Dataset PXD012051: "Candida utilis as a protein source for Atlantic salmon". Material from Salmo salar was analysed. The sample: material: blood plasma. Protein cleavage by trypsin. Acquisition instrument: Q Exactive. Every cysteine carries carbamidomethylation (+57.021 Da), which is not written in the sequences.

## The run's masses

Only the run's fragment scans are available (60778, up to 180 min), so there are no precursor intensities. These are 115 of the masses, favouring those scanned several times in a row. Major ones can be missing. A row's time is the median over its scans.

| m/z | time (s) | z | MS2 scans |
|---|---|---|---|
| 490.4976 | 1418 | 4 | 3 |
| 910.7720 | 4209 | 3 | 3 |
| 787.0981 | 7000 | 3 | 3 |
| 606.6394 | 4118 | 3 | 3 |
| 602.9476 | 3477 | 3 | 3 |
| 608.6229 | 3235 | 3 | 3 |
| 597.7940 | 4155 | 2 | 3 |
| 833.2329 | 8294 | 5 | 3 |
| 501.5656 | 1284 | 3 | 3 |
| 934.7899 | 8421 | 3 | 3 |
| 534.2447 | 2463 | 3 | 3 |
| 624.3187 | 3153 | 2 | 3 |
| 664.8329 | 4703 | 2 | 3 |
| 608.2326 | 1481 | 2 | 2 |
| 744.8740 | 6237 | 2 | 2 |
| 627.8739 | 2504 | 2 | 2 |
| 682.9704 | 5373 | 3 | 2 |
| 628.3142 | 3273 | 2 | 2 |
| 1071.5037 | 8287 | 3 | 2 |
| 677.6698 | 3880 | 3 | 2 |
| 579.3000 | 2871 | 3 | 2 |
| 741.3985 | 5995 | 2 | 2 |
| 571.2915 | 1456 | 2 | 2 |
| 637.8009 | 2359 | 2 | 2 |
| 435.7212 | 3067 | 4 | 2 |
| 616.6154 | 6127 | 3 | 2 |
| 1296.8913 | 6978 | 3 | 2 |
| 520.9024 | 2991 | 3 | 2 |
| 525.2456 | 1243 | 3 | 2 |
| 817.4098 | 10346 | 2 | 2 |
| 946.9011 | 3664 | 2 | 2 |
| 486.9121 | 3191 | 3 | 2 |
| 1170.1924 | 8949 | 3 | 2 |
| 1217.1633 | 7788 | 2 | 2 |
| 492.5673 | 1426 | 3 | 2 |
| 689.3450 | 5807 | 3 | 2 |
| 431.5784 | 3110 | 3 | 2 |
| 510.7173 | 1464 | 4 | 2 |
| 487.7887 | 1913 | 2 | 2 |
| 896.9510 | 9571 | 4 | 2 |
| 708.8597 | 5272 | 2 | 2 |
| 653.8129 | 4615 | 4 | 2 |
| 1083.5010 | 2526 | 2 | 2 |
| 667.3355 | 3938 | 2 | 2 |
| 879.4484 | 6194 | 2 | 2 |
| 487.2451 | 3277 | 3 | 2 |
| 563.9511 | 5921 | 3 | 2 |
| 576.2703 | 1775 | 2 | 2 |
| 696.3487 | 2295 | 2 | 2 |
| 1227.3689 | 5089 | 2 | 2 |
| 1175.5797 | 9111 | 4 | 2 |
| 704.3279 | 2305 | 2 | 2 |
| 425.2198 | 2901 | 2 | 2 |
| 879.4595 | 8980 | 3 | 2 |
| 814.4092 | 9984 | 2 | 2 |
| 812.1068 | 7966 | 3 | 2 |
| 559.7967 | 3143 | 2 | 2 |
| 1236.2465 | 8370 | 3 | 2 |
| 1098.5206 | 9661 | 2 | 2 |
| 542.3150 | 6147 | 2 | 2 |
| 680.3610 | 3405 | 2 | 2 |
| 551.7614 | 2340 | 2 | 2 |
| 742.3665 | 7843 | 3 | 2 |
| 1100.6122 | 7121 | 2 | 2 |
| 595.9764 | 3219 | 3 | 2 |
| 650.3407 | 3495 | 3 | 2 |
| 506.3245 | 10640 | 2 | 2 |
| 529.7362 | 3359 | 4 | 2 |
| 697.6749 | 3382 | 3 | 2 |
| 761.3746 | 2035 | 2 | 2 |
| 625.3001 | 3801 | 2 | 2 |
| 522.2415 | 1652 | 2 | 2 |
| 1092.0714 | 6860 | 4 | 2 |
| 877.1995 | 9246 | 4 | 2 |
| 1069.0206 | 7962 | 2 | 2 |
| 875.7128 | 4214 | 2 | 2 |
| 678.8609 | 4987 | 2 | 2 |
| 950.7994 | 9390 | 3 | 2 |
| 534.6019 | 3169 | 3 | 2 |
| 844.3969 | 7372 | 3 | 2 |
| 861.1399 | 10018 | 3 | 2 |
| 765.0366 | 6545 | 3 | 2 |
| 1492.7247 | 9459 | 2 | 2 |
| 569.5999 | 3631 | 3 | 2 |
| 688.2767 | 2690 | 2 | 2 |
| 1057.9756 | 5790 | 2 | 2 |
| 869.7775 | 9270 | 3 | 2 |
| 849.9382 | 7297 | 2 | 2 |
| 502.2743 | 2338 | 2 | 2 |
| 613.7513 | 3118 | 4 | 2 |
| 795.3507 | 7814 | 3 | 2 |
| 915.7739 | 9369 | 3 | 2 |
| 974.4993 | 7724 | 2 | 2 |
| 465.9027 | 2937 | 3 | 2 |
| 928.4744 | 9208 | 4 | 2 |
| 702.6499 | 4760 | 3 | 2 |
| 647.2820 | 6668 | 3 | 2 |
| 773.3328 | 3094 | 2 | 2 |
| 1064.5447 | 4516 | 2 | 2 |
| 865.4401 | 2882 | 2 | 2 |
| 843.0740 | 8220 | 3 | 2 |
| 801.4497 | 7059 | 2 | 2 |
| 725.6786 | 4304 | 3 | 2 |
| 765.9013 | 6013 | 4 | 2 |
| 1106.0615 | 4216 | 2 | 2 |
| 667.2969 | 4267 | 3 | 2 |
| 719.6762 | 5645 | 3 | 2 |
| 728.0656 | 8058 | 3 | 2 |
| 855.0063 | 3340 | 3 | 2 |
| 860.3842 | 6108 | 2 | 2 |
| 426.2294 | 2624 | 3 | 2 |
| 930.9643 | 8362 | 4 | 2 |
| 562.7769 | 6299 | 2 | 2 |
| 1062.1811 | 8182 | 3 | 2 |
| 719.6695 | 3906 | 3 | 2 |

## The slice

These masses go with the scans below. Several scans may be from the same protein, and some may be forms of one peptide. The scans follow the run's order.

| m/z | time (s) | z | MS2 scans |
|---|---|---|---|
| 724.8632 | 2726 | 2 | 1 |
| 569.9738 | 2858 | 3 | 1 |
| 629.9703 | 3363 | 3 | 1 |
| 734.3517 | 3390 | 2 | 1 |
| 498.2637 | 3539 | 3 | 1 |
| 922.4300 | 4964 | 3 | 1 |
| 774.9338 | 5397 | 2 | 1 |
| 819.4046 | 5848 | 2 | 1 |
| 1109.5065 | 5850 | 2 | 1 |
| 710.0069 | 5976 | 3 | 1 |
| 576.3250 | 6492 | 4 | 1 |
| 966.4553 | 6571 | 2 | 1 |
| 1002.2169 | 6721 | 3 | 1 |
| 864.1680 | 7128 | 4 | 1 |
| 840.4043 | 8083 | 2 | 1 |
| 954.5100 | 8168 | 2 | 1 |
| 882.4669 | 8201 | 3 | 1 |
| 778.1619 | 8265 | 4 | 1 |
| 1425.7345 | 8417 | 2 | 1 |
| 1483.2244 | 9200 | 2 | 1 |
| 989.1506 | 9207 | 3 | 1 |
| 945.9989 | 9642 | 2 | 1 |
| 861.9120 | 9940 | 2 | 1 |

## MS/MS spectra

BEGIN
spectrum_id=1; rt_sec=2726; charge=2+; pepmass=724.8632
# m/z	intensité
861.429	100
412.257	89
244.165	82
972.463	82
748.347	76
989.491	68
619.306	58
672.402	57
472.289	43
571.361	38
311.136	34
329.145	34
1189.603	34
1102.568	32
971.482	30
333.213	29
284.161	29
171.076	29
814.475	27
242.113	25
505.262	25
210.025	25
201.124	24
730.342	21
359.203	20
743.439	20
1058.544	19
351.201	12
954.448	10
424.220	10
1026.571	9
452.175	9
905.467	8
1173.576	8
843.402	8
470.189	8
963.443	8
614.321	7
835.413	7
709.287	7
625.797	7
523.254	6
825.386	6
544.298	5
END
Peak labels: 201.124 [int SL]; 242.113 [b3-H2O]; 329.145 [b4-H2O]; 333.213 [y3]; 505.262 [y5]; 619.306 [y6]; 730.342 [y7-H2O]; 748.347 [y7]; 861.429 [y8]; 971.482 [y9-H2O]; 972.463 [y9-NH3]; 989.491 [y9]; 1102.568 [y10]; 1189.603 [y11]
Candidate peptides:
* ASTSLQLENGDSVK (confidence 99%)
From: Apolipoprotein B-100 (LOC106571178, A0A1S3M854)

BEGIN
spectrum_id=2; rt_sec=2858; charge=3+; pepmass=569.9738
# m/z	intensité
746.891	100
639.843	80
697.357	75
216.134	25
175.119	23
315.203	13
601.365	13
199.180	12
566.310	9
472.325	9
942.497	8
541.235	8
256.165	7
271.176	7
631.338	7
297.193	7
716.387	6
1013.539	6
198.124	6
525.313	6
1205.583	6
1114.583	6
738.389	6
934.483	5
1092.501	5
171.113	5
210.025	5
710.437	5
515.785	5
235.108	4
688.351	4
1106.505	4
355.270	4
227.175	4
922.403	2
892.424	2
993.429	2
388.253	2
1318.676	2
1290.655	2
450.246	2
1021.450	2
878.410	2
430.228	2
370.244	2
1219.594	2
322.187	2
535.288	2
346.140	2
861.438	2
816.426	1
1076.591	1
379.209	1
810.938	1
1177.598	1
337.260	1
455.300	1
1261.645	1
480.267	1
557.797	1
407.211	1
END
Peak labels: 175.119 [y1]; 198.124 [b2-H2O]; 199.180 [int II-CO]; 216.134 [b2]; 227.175 [int II]; 271.176 [y2-NH3]; 297.193 [b3-H2O]; 315.203 [b3]; 430.228 [b4]; 455.300 [y4-NH3]; 472.325 [y4]; 480.267 [y8++]; 515.785 [y9++]; 557.797 [y10-NH3++]; 566.310 [y10++]; 601.365 [y5]; 639.843 [y11++]; 688.351 [y12-H2O++]; 697.357 [y12++]; 716.387 [y6]; 746.891 [y13++]; 810.938 [y14++]; 942.497 [y8-NH3]; 1013.539 [y9-NH3]; 1114.583 [y10-NH3]; 1261.645 [y11-NH3]
Candidate peptides:
* SKVDFTASRDEAIIR (confidence 99%)
From: Apolipoprotein B-100 (LOC106571178, A0A1S3M854)

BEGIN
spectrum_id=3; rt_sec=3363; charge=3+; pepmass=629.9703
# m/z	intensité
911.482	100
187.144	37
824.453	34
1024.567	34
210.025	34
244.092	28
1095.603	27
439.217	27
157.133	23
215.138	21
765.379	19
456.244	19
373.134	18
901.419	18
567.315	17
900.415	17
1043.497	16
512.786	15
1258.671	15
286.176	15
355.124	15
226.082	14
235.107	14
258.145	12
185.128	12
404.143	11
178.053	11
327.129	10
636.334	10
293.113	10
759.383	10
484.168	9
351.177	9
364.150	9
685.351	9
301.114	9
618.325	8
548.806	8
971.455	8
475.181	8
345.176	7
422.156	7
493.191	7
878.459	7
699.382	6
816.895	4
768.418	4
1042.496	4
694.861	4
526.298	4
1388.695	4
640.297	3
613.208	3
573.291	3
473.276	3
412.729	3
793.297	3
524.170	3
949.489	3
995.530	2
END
Peak labels: 157.133 [int AI-CO]; 185.128 [int AI]; 226.082 [int EN-H2O]; 235.107 [int YA]; 244.092 [int EN]; 258.145 [y2-H2O]; 293.113 [int EY]; 301.114 [int GEN]; 345.176 [int ISGS]; 355.124 [b4-NH3]; 364.150 [int EYA]; 373.134 [int ENE]; 404.143 [int EEY-H2O]; 412.729 [y7++]; 422.156 [int EEY]; 439.217 [y3]; 456.244 [y8++]; 484.168 [b5-NH3]; 493.191 [int EEYA]; 512.786 [y9++]; 567.315 [y4]; 613.208 [b6-NH3]; 685.351 [y12-H2O++]; 793.297 [b7]; 824.453 [y7]; 900.415 [y16-NH3++]; 911.482 [y8]; 1024.567 [y9]; 1095.603 [y10]; 1258.671 [y11]
Candidate peptides:
* AGENEEYAISGSLKYEK (confidence 90%)
From: Apolipoprotein B-100 (LOC106571178, A0A1S3M854)

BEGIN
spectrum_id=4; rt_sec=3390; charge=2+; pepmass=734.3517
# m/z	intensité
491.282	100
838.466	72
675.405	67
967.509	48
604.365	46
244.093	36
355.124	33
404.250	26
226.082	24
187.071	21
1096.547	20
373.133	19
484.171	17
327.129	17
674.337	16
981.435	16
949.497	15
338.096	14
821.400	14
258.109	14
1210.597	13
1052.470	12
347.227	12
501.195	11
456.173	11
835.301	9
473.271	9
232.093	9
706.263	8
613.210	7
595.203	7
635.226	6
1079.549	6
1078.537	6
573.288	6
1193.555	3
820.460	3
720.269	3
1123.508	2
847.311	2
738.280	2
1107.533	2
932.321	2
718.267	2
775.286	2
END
Against scan 3, the neutral mass is about 420.20 Da lighter. Moved by the same mass: that scan's y7 to 404.250 (y4 here), y8 to 491.282 (y5 here), y9 to 604.365 (y6 here), y10 to 675.405 (y7 here), y11 to 838.466 (y8 here).
Peak labels: 187.071 [int GE]; 226.082 [int EN-H2O]; 232.093 [int SGS]; 244.093 [int EN]; 258.109 [b3]; 347.227 [y3]; 355.124 [b4-NH3]; 373.133 [int ENE]; 404.250 [y4]; 473.271 [y5-H2O]; 484.171 [b5-NH3]; 491.282 [y5]; 501.195 [b5]; 604.365 [y6]; 613.210 [b6-NH3]; 675.405 [y7]; 775.286 [b7-H2O]; 820.460 [y8-H2O]; 838.466 [y8]; 847.311 [b8-NH3]; 949.497 [y9-H2O]; 967.509 [y9]; 1078.537 [y10-H2O]; 1079.549 [y10-H2O iso1]; 1096.547 [y10]; 1210.597 [y11]
Candidate peptides:
* AGENEEYAISGSLK (confidence 99%)
From: Apolipoprotein B-100 (LOC106571178, A0A1S3M854)
Likely co-fragmented peptide: DKCCAAEDQAACFTEEAPK, 3+, precursor 734.30. Ions: 573.288 [y5]; 635.226 [b5]; 674.337 [y6]; 706.263 [b6]; 821.400 [y7]; 835.301 [b7]; 981.435 [y8]; 1052.470 [y9]; 1123.508 [y10]

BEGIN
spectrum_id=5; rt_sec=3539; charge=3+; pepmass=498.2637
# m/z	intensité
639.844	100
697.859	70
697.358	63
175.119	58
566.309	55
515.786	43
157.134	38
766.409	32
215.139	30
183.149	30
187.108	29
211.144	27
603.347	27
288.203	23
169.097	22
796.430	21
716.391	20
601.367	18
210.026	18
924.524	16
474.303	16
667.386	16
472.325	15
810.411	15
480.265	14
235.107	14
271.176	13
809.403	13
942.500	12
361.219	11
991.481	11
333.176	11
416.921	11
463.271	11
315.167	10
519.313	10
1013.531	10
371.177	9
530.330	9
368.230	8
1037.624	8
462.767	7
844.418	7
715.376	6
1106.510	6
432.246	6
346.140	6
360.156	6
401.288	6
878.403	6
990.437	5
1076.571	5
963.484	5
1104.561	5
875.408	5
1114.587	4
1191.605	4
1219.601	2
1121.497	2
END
Relative to scan 2, this peptide measures about 215.13 Da lighter. Shared peaks include that scan's y4, y5, y6, y8++, y9++, y10++, y11++ and y12++.
Peak labels: 175.119 [y1]; 187.108 [a2]; 271.176 [y2-NH3]; 288.203 [y2]; 401.288 [y3]; 472.325 [y4]; 480.265 [y8++]; 515.786 [y9++]; 566.309 [y10++]; 601.367 [y5]; 639.844 [y11++]; 697.358 [y12++]; 697.859 [y12++ iso1]; 716.391 [y6]; 942.500 [y8-NH3]; 1013.531 [y9-NH3]; 1114.587 [y10-NH3]
Candidate peptides:
* VDFTASRDEAIIR (confidence 99%)
From: Apolipoprotein B-100 (LOC106571178, A0A1S3M854)
Likely co-fragmented peptide: LEPLIKEHIELR, 3+, precursor 497.30. Ions: 530.330 [y4]; 667.386 [y5]; 796.430 [y6]; 924.524 [y7]

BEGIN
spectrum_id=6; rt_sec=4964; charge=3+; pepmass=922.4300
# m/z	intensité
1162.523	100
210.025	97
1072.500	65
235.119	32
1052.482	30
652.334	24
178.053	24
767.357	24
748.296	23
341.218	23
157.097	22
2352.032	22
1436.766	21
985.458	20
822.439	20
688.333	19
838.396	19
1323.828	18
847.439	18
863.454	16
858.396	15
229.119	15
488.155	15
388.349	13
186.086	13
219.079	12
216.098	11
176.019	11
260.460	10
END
Peak labels: 157.097 [b2]; 652.334 [y6]; 767.357 [y7]; 838.396 [y8]; 858.396 [y15++]; 985.458 [y9]; 1072.500 [y10]
Candidate peptides:
* GVSSEEANFKHTYEISFADMTTTAK at M+1 (confidence 85%)
From: Apolipoprotein B-100 (LOC106571178, A0A1S3M854)

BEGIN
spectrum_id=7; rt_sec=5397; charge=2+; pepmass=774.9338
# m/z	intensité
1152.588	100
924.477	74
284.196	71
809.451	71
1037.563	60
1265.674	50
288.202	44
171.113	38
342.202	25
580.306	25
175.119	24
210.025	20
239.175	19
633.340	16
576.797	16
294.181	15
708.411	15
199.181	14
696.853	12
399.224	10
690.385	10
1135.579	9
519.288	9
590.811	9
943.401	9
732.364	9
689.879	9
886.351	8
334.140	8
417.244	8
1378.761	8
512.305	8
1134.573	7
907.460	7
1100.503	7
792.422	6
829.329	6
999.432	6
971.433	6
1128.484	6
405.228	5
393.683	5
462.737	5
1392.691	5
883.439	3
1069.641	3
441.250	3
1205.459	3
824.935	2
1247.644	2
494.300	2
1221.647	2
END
Peak labels: 171.113 [b2]; 175.119 [y1]; 284.196 [b3]; 288.202 [y2]; 342.202 [int LLD]; 405.228 [y6++]; 417.244 [y3]; 462.737 [y7++]; 494.300 [b5-H2O]; 512.305 [b5]; 519.288 [y8++]; 576.797 [y9++]; 580.306 [y4]; 633.340 [y10++]; 689.879 [y11++]; 690.385 [y5-H2O]; 792.422 [y6-NH3]; 809.451 [y6]; 907.460 [y7-NH3]; 924.477 [y7]; 1037.563 [y8]; 1134.573 [y9-H2O]; 1135.579 [y9-H2O iso1]; 1152.588 [y9]; 1265.674 [y10]; 1378.761 [y11]
Candidate peptides:
* GLLLDIDTKYEIR (confidence 99%)
From: Apolipoprotein B-100 (LOC106571178, A0A1S3M854)

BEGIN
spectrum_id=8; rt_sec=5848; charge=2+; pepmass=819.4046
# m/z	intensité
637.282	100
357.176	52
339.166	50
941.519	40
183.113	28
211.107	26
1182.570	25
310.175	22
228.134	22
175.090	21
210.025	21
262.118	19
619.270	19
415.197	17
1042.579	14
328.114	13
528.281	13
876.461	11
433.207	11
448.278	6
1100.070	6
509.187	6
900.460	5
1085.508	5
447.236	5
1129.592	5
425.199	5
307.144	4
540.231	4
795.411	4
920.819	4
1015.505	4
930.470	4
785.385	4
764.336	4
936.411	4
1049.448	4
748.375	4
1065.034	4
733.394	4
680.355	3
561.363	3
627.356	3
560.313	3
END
Peak labels: 211.107 [b2-H2O]; 228.134 [int VQ]; 310.175 [y2]; 328.114 [int PN[+0.9840]D]; 339.166 [b3-H2O]; 357.176 [b3]; 425.199 [y3]; 433.207 [int PTFS]; 540.231 [y4]; 619.270 [y5-H2O]; 637.282 [y5]; 1085.508 [y9]; 1182.570 [y10]
Candidate peptides:
* EVQVPTFSIPN[+0.9840]DYK (confidence 98%)
From: Apolipoprotein B-100 (LOC106571178, A0A1S3M854)

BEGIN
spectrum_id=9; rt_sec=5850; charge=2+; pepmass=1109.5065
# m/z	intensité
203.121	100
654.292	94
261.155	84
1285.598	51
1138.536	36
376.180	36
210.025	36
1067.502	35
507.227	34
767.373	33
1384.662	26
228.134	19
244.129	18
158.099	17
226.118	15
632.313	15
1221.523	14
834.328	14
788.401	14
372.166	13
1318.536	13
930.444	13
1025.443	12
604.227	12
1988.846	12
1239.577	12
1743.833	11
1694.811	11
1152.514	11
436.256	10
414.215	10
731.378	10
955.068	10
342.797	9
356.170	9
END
Peak labels: 203.121 [a2]; 244.129 [y2-NH3]; 261.155 [y2]; 356.170 [int FAH]; 372.166 [int AHY]; 376.180 [y3]; 414.215 [int HYI]; 507.227 [y4]; 654.292 [y5]; 767.373 [y6]; 834.328 [b8]; 930.444 [y7]; 1067.502 [y8]; 1138.536 [y9]; 1285.598 [y10]; 1384.662 [y11]
Candidate peptides:
* MVSGTDNEVFAHYIFMDNK (confidence 99%)
From: Apolipoprotein B-100 (LOC106571178, A0A1S3M854)

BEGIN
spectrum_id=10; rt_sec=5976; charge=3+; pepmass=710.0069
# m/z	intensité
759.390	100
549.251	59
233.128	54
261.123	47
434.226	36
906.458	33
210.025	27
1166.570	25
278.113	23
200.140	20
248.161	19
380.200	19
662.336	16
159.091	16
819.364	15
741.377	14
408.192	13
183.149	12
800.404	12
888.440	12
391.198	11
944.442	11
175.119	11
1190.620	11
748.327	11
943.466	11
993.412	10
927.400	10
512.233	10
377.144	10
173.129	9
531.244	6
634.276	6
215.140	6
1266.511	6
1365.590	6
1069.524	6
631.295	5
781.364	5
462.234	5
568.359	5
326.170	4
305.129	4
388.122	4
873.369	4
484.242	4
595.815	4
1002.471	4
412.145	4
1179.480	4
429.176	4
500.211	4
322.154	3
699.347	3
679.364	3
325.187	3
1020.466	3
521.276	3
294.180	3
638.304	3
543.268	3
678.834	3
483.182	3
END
Peak labels: 233.128 [int PY-CO]; 248.161 [y2]; 261.123 [int PY]; 278.113 [b2]; 326.170 [int PLN[+0.9840]]; 380.200 [y7++]; 391.198 [b3]; 408.192 [int PYF]; 434.226 [y4]; 462.234 [b4]; 512.233 [int PLN[+0.9840]GE]; 521.276 [int YFPL]; 531.244 [y5-H2O]; 549.251 [y5]; 662.336 [y6]; 741.377 [y7-H2O]; 748.327 [b7]; 759.390 [y7]; 819.364 [b8]; 873.369 [b9-NH3]; 888.440 [y8-H2O]; 906.458 [y8]; 1069.524 [y9]; 1166.570 [y10]
Candidate peptides:
* YNLAGDNAAAPYFPLN[+0.9840]GETK at M+1 (confidence 85%)
From: Apolipoprotein B-100 (LOC106571178, A0A1S3M854)

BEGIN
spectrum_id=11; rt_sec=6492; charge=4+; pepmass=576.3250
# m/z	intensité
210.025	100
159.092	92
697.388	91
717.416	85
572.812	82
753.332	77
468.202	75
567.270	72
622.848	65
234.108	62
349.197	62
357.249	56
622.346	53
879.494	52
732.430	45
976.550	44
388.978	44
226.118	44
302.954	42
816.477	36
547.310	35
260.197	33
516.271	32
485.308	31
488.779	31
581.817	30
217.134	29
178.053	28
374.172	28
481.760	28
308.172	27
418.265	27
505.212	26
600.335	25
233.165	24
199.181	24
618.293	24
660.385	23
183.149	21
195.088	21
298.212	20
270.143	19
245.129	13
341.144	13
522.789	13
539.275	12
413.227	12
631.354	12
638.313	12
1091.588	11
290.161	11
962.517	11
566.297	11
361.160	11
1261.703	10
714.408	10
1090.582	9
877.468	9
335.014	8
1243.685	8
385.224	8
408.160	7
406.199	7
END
Peak labels: 183.149 [a2]; 413.227 [b4]; 418.265 [y4]; 481.760 [b9++]; 547.310 [y5]; 572.812 [b11-H2O++]; 581.817 [b11++]; 622.346 [b12-H2O++]; 622.848 [b12-H2O++ iso1]; 631.354 [b12++]; 660.385 [y6]; 717.416 [y7]; 816.477 [y8]; 962.517 [b9]; 1243.685 [b12-H2O]; 1261.703 [b12]
Candidate peptides:
* IPAMLTTPHLSVPQVGLELASK (confidence 90%)
From: Apolipoprotein B-100 (LOC106571178, A0A1S3M854)
Likely co-fragmented peptide: ETKKEDLVFIFWAPDGAPLK, 4+, precursor 576.81. Ions: 260.197 [y2]; 357.249 [y3]; 485.308 [y5]; 600.335 [y6]; 697.388 [y7]; 1090.582 [b9]

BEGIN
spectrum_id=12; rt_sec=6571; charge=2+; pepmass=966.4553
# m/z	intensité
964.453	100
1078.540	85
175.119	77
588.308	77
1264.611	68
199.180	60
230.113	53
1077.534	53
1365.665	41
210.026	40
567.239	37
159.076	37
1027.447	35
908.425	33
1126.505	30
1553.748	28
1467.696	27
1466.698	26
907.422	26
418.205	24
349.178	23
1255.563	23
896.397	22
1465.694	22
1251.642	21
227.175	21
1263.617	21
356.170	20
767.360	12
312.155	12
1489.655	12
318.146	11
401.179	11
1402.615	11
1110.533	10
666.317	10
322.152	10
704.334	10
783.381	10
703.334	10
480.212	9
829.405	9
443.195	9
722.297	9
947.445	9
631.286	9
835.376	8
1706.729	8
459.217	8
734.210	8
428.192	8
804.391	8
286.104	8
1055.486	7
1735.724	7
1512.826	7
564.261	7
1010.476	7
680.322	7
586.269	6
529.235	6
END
Peak labels: 199.180 [a2]; 227.175 [b2]; 318.146 [int VSM]; 349.178 [y3]; 480.212 [y4]; 567.239 [y5]; 666.317 [y6]; 767.360 [y7]; 896.397 [y8]; 1027.447 [y9]; 1126.505 [y10]; 1255.563 [y11]; 1365.665 [b12]; 1402.615 [y12]; 1489.655 [y13]
Candidate peptides:
* LIDTSFEVMETVSMSDK (confidence 99%)
From: Apolipoprotein B-100 (LOC106571178, A0A1S3M854)

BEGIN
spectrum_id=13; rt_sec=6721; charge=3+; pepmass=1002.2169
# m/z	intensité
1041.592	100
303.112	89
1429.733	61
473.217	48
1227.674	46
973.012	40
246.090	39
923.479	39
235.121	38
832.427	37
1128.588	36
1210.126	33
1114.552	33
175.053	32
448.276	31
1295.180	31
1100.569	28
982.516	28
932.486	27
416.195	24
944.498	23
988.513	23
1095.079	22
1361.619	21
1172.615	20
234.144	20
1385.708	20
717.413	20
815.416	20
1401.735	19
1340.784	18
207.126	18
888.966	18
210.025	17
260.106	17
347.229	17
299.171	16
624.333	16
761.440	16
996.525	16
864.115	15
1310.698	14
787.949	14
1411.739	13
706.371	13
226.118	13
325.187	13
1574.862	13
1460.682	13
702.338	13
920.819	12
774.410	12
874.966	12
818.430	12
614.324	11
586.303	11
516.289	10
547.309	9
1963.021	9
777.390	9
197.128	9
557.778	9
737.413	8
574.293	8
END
Peak labels: 197.128 [int VP]; 207.126 [int PH-CO]; 226.118 [int PQ]; 234.144 [y2]; 235.121 [int PH]; 325.187 [int VPQ]; 547.309 [y5]; 557.778 [b10++]; 614.324 [b11++]; 624.333 [int PQVGLE]; 702.338 [b6]; 706.371 [b13-H2O++]; 717.413 [y7]; 787.949 [y15++]; 815.416 [b7]; 832.427 [b15++]; 888.966 [b16++]; 923.479 [b17-H2O++]; 932.486 [b17++]; 973.012 [b18-H2O++]; 1041.592 [y10]; 1114.552 [b10]; 1172.615 [b22++]; 1227.674 [y12]; 1340.784 [y13]; 1401.735 [a13]; 1411.739 [b13-H2O]; 1429.733 [b13]; 1574.862 [y15]; 1963.021 [b18]
Candidate peptides:
* SSEELRIPAMLTTPHLSVPQVGLELASK at M+1 (confidence 90%)
From: Apolipoprotein B-100 (LOC106571178, A0A1S3M854)

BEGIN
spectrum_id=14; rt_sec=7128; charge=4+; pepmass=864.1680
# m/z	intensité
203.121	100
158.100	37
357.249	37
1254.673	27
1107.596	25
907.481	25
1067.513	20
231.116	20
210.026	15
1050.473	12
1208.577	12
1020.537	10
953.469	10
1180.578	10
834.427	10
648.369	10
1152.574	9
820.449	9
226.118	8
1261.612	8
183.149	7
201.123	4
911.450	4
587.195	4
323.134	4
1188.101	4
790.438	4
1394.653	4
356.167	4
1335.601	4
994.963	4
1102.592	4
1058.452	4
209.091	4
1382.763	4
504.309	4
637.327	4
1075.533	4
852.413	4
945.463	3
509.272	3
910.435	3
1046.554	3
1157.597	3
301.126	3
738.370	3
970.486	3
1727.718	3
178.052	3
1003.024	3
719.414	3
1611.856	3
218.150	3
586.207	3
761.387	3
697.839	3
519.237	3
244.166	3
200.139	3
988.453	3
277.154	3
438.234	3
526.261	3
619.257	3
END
Peak labels: 201.123 [int SL]; 203.121 [a2]; 231.116 [b2]; 277.154 [int YI]; 301.126 [int HY]; 356.167 [int FAH]; 357.249 [y3]; 504.309 [y4]; 519.237 [int FAHY]; 648.369 [y6]; 719.414 [y7]; 820.449 [y8]; 907.481 [y9]; 945.463 [y17++]; 1107.596 [y11]; 1254.673 [y12]; 1382.763 [y13]; 1394.653 [b25-H2O++]; 1611.856 [y15]
Candidate peptides:
* MVSGTDNEVFAHYIFMDNKFSLSTASGFPLK (confidence 90%)
From: Apolipoprotein B-100 (LOC106571178, A0A1S3M854)

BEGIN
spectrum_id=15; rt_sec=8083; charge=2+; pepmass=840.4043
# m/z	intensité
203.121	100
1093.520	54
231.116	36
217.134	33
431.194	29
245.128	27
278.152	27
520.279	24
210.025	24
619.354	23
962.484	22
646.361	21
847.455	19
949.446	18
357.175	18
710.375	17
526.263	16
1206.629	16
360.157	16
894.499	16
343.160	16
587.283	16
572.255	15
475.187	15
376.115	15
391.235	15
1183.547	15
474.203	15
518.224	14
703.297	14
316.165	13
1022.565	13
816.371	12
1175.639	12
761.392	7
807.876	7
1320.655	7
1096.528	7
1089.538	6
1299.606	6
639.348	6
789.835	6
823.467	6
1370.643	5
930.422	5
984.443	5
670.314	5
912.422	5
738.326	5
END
Peak labels: 203.121 [a2]; 231.116 [b2]; 278.152 [y2]; 343.160 [int VEN]; 357.175 [int ENI]; 360.157 [b3]; 376.115 [int MDE]; 391.235 [y3]; 474.203 [b4]; 475.187 [int MDEV]; 520.279 [y4]; 587.283 [b5]; 619.354 [y5]; 847.455 [y7]; 962.484 [y8]; 1093.520 [y9]; 1320.655 [y11]
Candidate peptides:
* MVENIMDEVVEIMK (confidence 99%)
From: Apolipoprotein B-100 (LOC106571178, A0A1S3M854)

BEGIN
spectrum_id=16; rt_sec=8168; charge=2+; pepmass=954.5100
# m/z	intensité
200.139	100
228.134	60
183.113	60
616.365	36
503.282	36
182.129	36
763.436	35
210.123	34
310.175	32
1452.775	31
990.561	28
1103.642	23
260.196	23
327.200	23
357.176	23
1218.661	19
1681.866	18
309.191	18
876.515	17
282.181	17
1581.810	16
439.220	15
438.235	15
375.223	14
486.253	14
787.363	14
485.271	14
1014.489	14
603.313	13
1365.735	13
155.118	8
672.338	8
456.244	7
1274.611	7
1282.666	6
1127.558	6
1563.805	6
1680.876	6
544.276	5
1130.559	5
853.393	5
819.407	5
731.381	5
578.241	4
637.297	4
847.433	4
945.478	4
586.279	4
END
Peak labels: 200.139 [a2]; 210.123 [b2-H2O]; 228.134 [b2]; 260.196 [y2]; 309.191 [b3-H2O]; 310.175 [b3-NH3]; 327.200 [b3]; 357.176 [int IQD]; 375.223 [y3]; 438.235 [b4-H2O]; 439.220 [b4-NH3]; 456.244 [b4]; 485.271 [y4-H2O]; 486.253 [y4-NH3]; 503.282 [y4]; 616.365 [y5]; 672.338 [b6-H2O]; 763.436 [y6]; 787.363 [b7-H2O]; 876.515 [y7]; 990.561 [y8]; 1014.489 [b9-H2O]; 1103.642 [y9]; 1127.558 [b10-H2O]; 1218.661 [y10]; 1365.735 [y11]; 1452.775 [y12]; 1563.805 [y13-H2O]; 1581.810 [y13]; 1680.876 [y14]
Candidate peptides:
* QVVESFDINLFIQDLK (confidence 99%)
From: Apolipoprotein B-100 (LOC106571178, A0A1S3M854)

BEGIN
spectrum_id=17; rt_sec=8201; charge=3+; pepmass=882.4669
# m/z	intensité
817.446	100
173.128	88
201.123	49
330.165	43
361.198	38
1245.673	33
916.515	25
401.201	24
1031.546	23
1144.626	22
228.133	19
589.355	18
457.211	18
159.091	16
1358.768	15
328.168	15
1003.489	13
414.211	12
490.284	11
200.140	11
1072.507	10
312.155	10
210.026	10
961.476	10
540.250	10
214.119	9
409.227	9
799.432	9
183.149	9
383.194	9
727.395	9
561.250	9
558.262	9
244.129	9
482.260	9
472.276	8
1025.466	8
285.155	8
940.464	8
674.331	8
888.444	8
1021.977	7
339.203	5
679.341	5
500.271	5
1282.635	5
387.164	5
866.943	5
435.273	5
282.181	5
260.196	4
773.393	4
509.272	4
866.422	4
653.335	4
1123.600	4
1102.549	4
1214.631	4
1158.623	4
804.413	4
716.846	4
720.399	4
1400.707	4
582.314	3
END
Peak labels: 159.091 [imm. W]; 173.128 [a2]; 200.140 [int NI-CO]; 201.123 [b2]; 214.119 [int VN]; 228.133 [int NI]; 244.129 [int DK]; 260.196 [y2]; 285.155 [int AVN]; 312.155 [b3-H2O]; 328.168 [int VPM]; 330.165 [b3]; 383.194 [b4-H2O]; 401.201 [b4]; 409.227 [y7++]; 414.211 [int NIW]; 457.211 [int PMVE]; 472.276 [y4-H2O]; 482.260 [b5-H2O]; 490.284 [y4]; 500.271 [b5]; 558.262 [int PMVET]; 561.250 [int WMDK]; 589.355 [y5]; 720.399 [y6]; 727.395 [b7]; 799.432 [y7-H2O]; 817.446 [y7]; 916.515 [y8]; 1031.546 [y9]; 1144.626 [y10]; 1158.623 [y20++]; 1214.631 [y21-NH3++]; 1245.673 [y11]; 1358.768 [y12]
Candidate peptides:
* SLEAVNIWMDKITLDVPMVETLK (confidence 99%)
From: Apolipoprotein B-100 (LOC106571178, A0A1S3M854)

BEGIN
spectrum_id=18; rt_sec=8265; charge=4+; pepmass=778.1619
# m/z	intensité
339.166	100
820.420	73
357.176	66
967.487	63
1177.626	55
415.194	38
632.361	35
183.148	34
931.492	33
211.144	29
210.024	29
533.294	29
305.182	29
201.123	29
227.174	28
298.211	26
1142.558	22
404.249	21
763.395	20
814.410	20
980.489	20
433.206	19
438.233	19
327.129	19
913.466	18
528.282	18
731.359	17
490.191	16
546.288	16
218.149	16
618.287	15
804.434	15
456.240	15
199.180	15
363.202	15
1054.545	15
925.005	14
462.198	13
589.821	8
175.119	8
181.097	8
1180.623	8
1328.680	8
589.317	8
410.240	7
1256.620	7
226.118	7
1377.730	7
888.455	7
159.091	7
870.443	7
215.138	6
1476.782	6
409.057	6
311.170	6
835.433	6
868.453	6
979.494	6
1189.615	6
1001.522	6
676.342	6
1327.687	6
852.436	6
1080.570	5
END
Peak labels: 183.148 [int IP-CO]; 201.123 [a2]; 211.144 [int IP]; 215.138 [int LT]; 218.149 [y2]; 305.182 [y3]; 327.129 [int PND]; 339.166 [b3-H2O]; 357.176 [b3]; 404.249 [y4]; 433.206 [int PTFS]; 438.233 [b4-H2O]; 456.240 [b4]; 490.191 [int PNDY]; 533.294 [y5]; 546.288 [int PTFSI]; 589.317 [y11++]; 589.821 [y11++ iso1]; 618.287 [int PNDYK]; 632.361 [y6]; 763.395 [y7]; 820.420 [y8]; 870.443 [b8-H2O]; 888.455 [b8]; 967.487 [y9]; 1001.522 [b9]; 1054.545 [y19++]; 1080.570 [y10]; 1177.626 [y11]; 1377.730 [y13]
Candidate peptides:
* EVQVPTFSIPNDYKLTVPLFGMVEVSAK at M+1 (confidence 80%)
* EVQVPTFSIPN[+0.9840]DYKLTVPLFGMVEVSAK (confidence 15%)
The 1 Da shift has two readings: isotope or deamidation.
From: Apolipoprotein B-100 (LOC106571178, A0A1S3M854)

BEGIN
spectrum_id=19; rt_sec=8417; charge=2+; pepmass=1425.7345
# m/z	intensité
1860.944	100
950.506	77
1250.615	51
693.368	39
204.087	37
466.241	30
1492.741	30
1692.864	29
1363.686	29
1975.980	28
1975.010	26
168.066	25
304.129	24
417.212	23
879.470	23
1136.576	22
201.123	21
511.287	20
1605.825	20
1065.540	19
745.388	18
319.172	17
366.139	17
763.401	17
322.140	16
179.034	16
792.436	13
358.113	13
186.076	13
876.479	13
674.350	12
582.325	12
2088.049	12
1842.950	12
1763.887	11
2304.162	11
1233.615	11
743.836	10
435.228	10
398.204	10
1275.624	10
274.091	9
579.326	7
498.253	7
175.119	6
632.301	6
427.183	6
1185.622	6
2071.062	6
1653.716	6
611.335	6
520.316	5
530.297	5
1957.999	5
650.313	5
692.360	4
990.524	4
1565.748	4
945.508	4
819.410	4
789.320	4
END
Peak labels: 175.119 [y1]; 201.123 [int SL]; 304.129 [b3-H2O]; 319.172 [y3]; 322.140 [b3]; 417.212 [b4-H2O]; 435.228 [b4]; 466.241 [y4]; 498.253 [int PASLE]; 530.297 [b5-H2O]; 579.326 [y5]; 674.350 [b7-H2O]; 692.360 [b7]; 693.368 [y6]; 745.388 [b8-H2O]; 763.401 [b8]; 792.436 [y7]; 876.479 [b9]; 879.470 [y8]; 950.506 [y9]; 990.524 [b10]; 1065.540 [y10]; 1136.576 [y11]; 1250.615 [y12]; 1363.686 [y13]; 1492.741 [y14]; 1605.825 [y15]; 1692.864 [y16]; 1763.887 [y17]; 1842.950 [y18-H2O]; 1860.944 [y18]; 1975.010 [y19]; 2071.062 [y20-NH3]; 2088.049 [y20]
Candidate peptides:
* AYSLLSGALNPASLEINADASVNIFGSR (confidence 99%)
From: Apolipoprotein B-100 (LOC106571178, A0A1S3M854)

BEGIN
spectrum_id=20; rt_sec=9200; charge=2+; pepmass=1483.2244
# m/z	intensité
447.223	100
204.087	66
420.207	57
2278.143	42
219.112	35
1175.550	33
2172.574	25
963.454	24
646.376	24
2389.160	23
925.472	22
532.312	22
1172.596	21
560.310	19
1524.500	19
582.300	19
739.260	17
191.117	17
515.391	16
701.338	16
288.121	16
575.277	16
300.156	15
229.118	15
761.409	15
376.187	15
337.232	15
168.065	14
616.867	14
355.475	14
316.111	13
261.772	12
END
Peak labels: 191.117 [a2]; 219.112 [b2]; 288.121 [int TGE]; 300.156 [int ALD]; 420.207 [y4]; 447.223 [b4]; 532.312 [a5]; 560.310 [b5]; 646.376 [y6]; 761.409 [y7]; 925.472 [b9-H2O]
Candidate peptides:
* FALDIQPTGEVSEYTATFAYDLLSEGK (confidence 60%)
From: Apolipoprotein B-100 (LOC106571178, A0A1S3M854), if the peptide is right

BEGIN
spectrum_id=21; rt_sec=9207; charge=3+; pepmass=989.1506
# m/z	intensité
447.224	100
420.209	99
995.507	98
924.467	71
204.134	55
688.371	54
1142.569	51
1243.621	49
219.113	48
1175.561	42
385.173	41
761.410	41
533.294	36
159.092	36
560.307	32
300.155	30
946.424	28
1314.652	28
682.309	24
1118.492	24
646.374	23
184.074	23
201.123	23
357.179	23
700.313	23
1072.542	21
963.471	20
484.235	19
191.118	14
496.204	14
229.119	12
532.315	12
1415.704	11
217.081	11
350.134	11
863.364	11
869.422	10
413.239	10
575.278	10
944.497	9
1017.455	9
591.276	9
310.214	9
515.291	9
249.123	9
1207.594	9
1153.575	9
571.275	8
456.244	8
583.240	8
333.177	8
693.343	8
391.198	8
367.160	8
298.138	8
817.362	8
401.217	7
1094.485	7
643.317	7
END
Peak labels: 191.118 [a2]; 201.123 [int LS]; 204.134 [y2]; 217.081 [int SE]; 219.113 [b2]; 229.119 [int LD]; 249.123 [int TF]; 300.155 [int ALD]; 333.177 [y3]; 350.134 [int AYD]; 357.179 [int DIQ]; 385.173 [int PTGE]; 391.198 [int ATFA]; 413.239 [int ALDI]; 420.209 [y4]; 447.224 [b4]; 515.291 [y5-H2O]; 532.315 [a5]; 533.294 [y5]; 560.307 [b5]; 571.275 [int PTGEVS]; 646.374 [y6]; 688.371 [b6]; 761.410 [y7]; 924.467 [y8]; 995.507 [y9]; 1072.542 [b10]; 1142.569 [y10]; 1153.575 [b11-H2O]; 1243.621 [y11]; 1314.652 [y12]; 1415.704 [y13]
Candidate peptides:
* FALDIQPTGEVSEYTATFAYDLLSEGK (confidence 99%)
From: Apolipoprotein B-100 (LOC106571178, A0A1S3M854)

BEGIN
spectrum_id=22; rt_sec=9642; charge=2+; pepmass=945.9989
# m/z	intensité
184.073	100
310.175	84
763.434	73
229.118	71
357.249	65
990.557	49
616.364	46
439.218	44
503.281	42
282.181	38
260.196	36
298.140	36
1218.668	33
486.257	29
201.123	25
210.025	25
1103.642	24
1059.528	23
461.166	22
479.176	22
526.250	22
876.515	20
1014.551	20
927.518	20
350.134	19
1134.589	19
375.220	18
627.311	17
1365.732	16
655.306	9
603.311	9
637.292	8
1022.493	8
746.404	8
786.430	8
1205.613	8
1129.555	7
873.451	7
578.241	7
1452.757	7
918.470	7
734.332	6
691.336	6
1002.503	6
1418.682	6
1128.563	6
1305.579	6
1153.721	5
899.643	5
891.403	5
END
Compared with scan 16, the neutral mass is about 17.02 Da lighter. Shared peaks include that scan's y5, y6, y7, y8, y9, y10, y11 and y12. Moved by the same mass: scan 16's b3 to 310.175, b4 to 439.218.
Peak labels: 201.123 [int VE-CO]; 229.118 [int VE]; 260.196 [y2]; 282.181 [a3]; 310.175 [b3]; 350.134 [int SFD]; 375.220 [y3]; 439.218 [b4]; 479.176 [int ESFD]; 486.257 [y4-NH3]; 503.281 [y4]; 526.250 [b5]; 616.364 [y5]; 655.306 [b6-H2O]; 746.404 [y6-NH3]; 763.434 [y6]; 876.515 [y7]; 990.557 [y8]; 1103.642 [y9]; 1128.563 [b10]; 1218.668 [y10]; 1365.732 [y11]; 1452.757 [y12]
Candidate peptides:
* [-17.0265]-QVVESFDINLFIQDLK (confidence 99%)
From: Apolipoprotein B-100 (LOC106571178, A0A1S3M854)

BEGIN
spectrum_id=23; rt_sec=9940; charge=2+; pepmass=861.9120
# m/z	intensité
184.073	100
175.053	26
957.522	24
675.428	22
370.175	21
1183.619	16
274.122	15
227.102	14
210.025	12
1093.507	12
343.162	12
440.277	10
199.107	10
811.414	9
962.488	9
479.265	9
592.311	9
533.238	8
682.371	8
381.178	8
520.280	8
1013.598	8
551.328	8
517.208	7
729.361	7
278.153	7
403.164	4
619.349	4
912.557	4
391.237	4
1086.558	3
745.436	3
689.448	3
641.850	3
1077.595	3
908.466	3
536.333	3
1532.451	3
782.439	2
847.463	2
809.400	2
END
Compared with scan 15, the neutral mass is about 43.02 Da heavier. The peaks in common include scan 15's y2, y3, y4, y5, y7 and y8. Moved by the same mass: that scan's b3 to 403.164, b4 to 517.208.
Peak labels: 175.053 [b1]; 274.122 [b2]; 278.153 [y2]; 343.162 [int VEN]; 391.237 [y3]; 403.164 [b3]; 517.208 [b4]; 520.280 [y4]; 619.349 [y5]; 847.463 [y7]; 962.488 [y8]
Candidate peptides:
* [+43.0058]-MVENIMDEVVEIMK (confidence 90%)
From: Apolipoprotein B-100 (LOC106571178, A0A1S3M854)

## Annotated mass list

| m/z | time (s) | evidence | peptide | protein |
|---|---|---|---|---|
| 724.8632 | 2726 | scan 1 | ASTSLQLENGDSVK | Apolipoprotein B-100 (A0A1S3M854) |
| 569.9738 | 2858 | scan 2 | SKVDFTASRDEAIIR | Apolipoprotein B-100 (A0A1S3M854) |
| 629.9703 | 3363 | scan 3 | AGENEEYAISGSLKYEK | Apolipoprotein B-100 (A0A1S3M854) |
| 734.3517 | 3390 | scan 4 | AGENEEYAISGSLK | Apolipoprotein B-100 (A0A1S3M854) |
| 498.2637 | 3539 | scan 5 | VDFTASRDEAIIR | Apolipoprotein B-100 (A0A1S3M854) |
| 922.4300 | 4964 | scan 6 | GVSSEEANFKHTYEISFADMTTTAK at M+1 | Apolipoprotein B-100 (A0A1S3M854) |
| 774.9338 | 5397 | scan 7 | GLLLDIDTKYEIR | Apolipoprotein B-100 (A0A1S3M854) |
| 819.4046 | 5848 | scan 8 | EVQVPTFSIPN[+0.9840]DYK | Apolipoprotein B-100 (A0A1S3M854) |
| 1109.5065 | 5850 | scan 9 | MVSGTDNEVFAHYIFMDNK | Apolipoprotein B-100 (A0A1S3M854) |
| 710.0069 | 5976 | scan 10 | YNLAGDNAAAPYFPLN[+0.9840]GETK at M+1 | Apolipoprotein B-100 (A0A1S3M854) |
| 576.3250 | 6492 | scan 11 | IPAMLTTPHLSVPQVGLELASK | Apolipoprotein B-100 (A0A1S3M854) |
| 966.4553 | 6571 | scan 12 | LIDTSFEVMETVSMSDK | Apolipoprotein B-100 (A0A1S3M854) |
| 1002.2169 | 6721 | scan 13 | SSEELRIPAMLTTPHLSVPQVGLELASK at M+1 | Apolipoprotein B-100 (A0A1S3M854) |
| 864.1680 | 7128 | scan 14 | MVSGTDNEVFAHYIFMDNKFSLSTASGFPLK | Apolipoprotein B-100 (A0A1S3M854) |
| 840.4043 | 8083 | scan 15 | MVENIMDEVVEIMK | Apolipoprotein B-100 (A0A1S3M854) |
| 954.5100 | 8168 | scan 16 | QVVESFDINLFIQDLK | Apolipoprotein B-100 (A0A1S3M854) |
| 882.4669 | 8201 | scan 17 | SLEAVNIWMDKITLDVPMVETLK | Apolipoprotein B-100 (A0A1S3M854) |
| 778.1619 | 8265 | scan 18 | EVQVPTFSIPNDYKLTVPLFGMVEVSAK at M+1 (uncertain) | Apolipoprotein B-100 (A0A1S3M854) |
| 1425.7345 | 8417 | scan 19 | AYSLLSGALNPASLEINADASVNIFGSR | Apolipoprotein B-100 (A0A1S3M854) |
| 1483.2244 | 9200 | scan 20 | FALDIQPTGEVSEYTATFAYDLLSEGK (uncertain) | Apolipoprotein B-100 (A0A1S3M854), if the peptide is right |
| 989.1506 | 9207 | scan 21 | FALDIQPTGEVSEYTATFAYDLLSEGK | Apolipoprotein B-100 (A0A1S3M854) |
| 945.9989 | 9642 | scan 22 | [-17.0265]-QVVESFDINLFIQDLK | Apolipoprotein B-100 (A0A1S3M854) |
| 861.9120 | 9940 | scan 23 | [+43.0058]-MVENIMDEVVEIMK | Apolipoprotein B-100 (A0A1S3M854) |

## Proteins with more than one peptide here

- Scans 1, 2, 3, 4, 5, 6, 7, 8, 9, 10, 11, 12, 13, 14, 15, 16, 17, 18, 19, 21, 22 and 23: 20 peptides of Apolipoprotein B-100 (LOC106571178, A0A1S3M854). These scans cover residues 815-845, 977-1023, 1219-1241, 1285-1340, 1409-1425, 1566-1580, 1592-1619, 1810-1834, 1930-1943, 2003-2019, 2054-2066, 2078-2093 and 2158-2171 of its 3313 residues. Scan 20 may belong here too.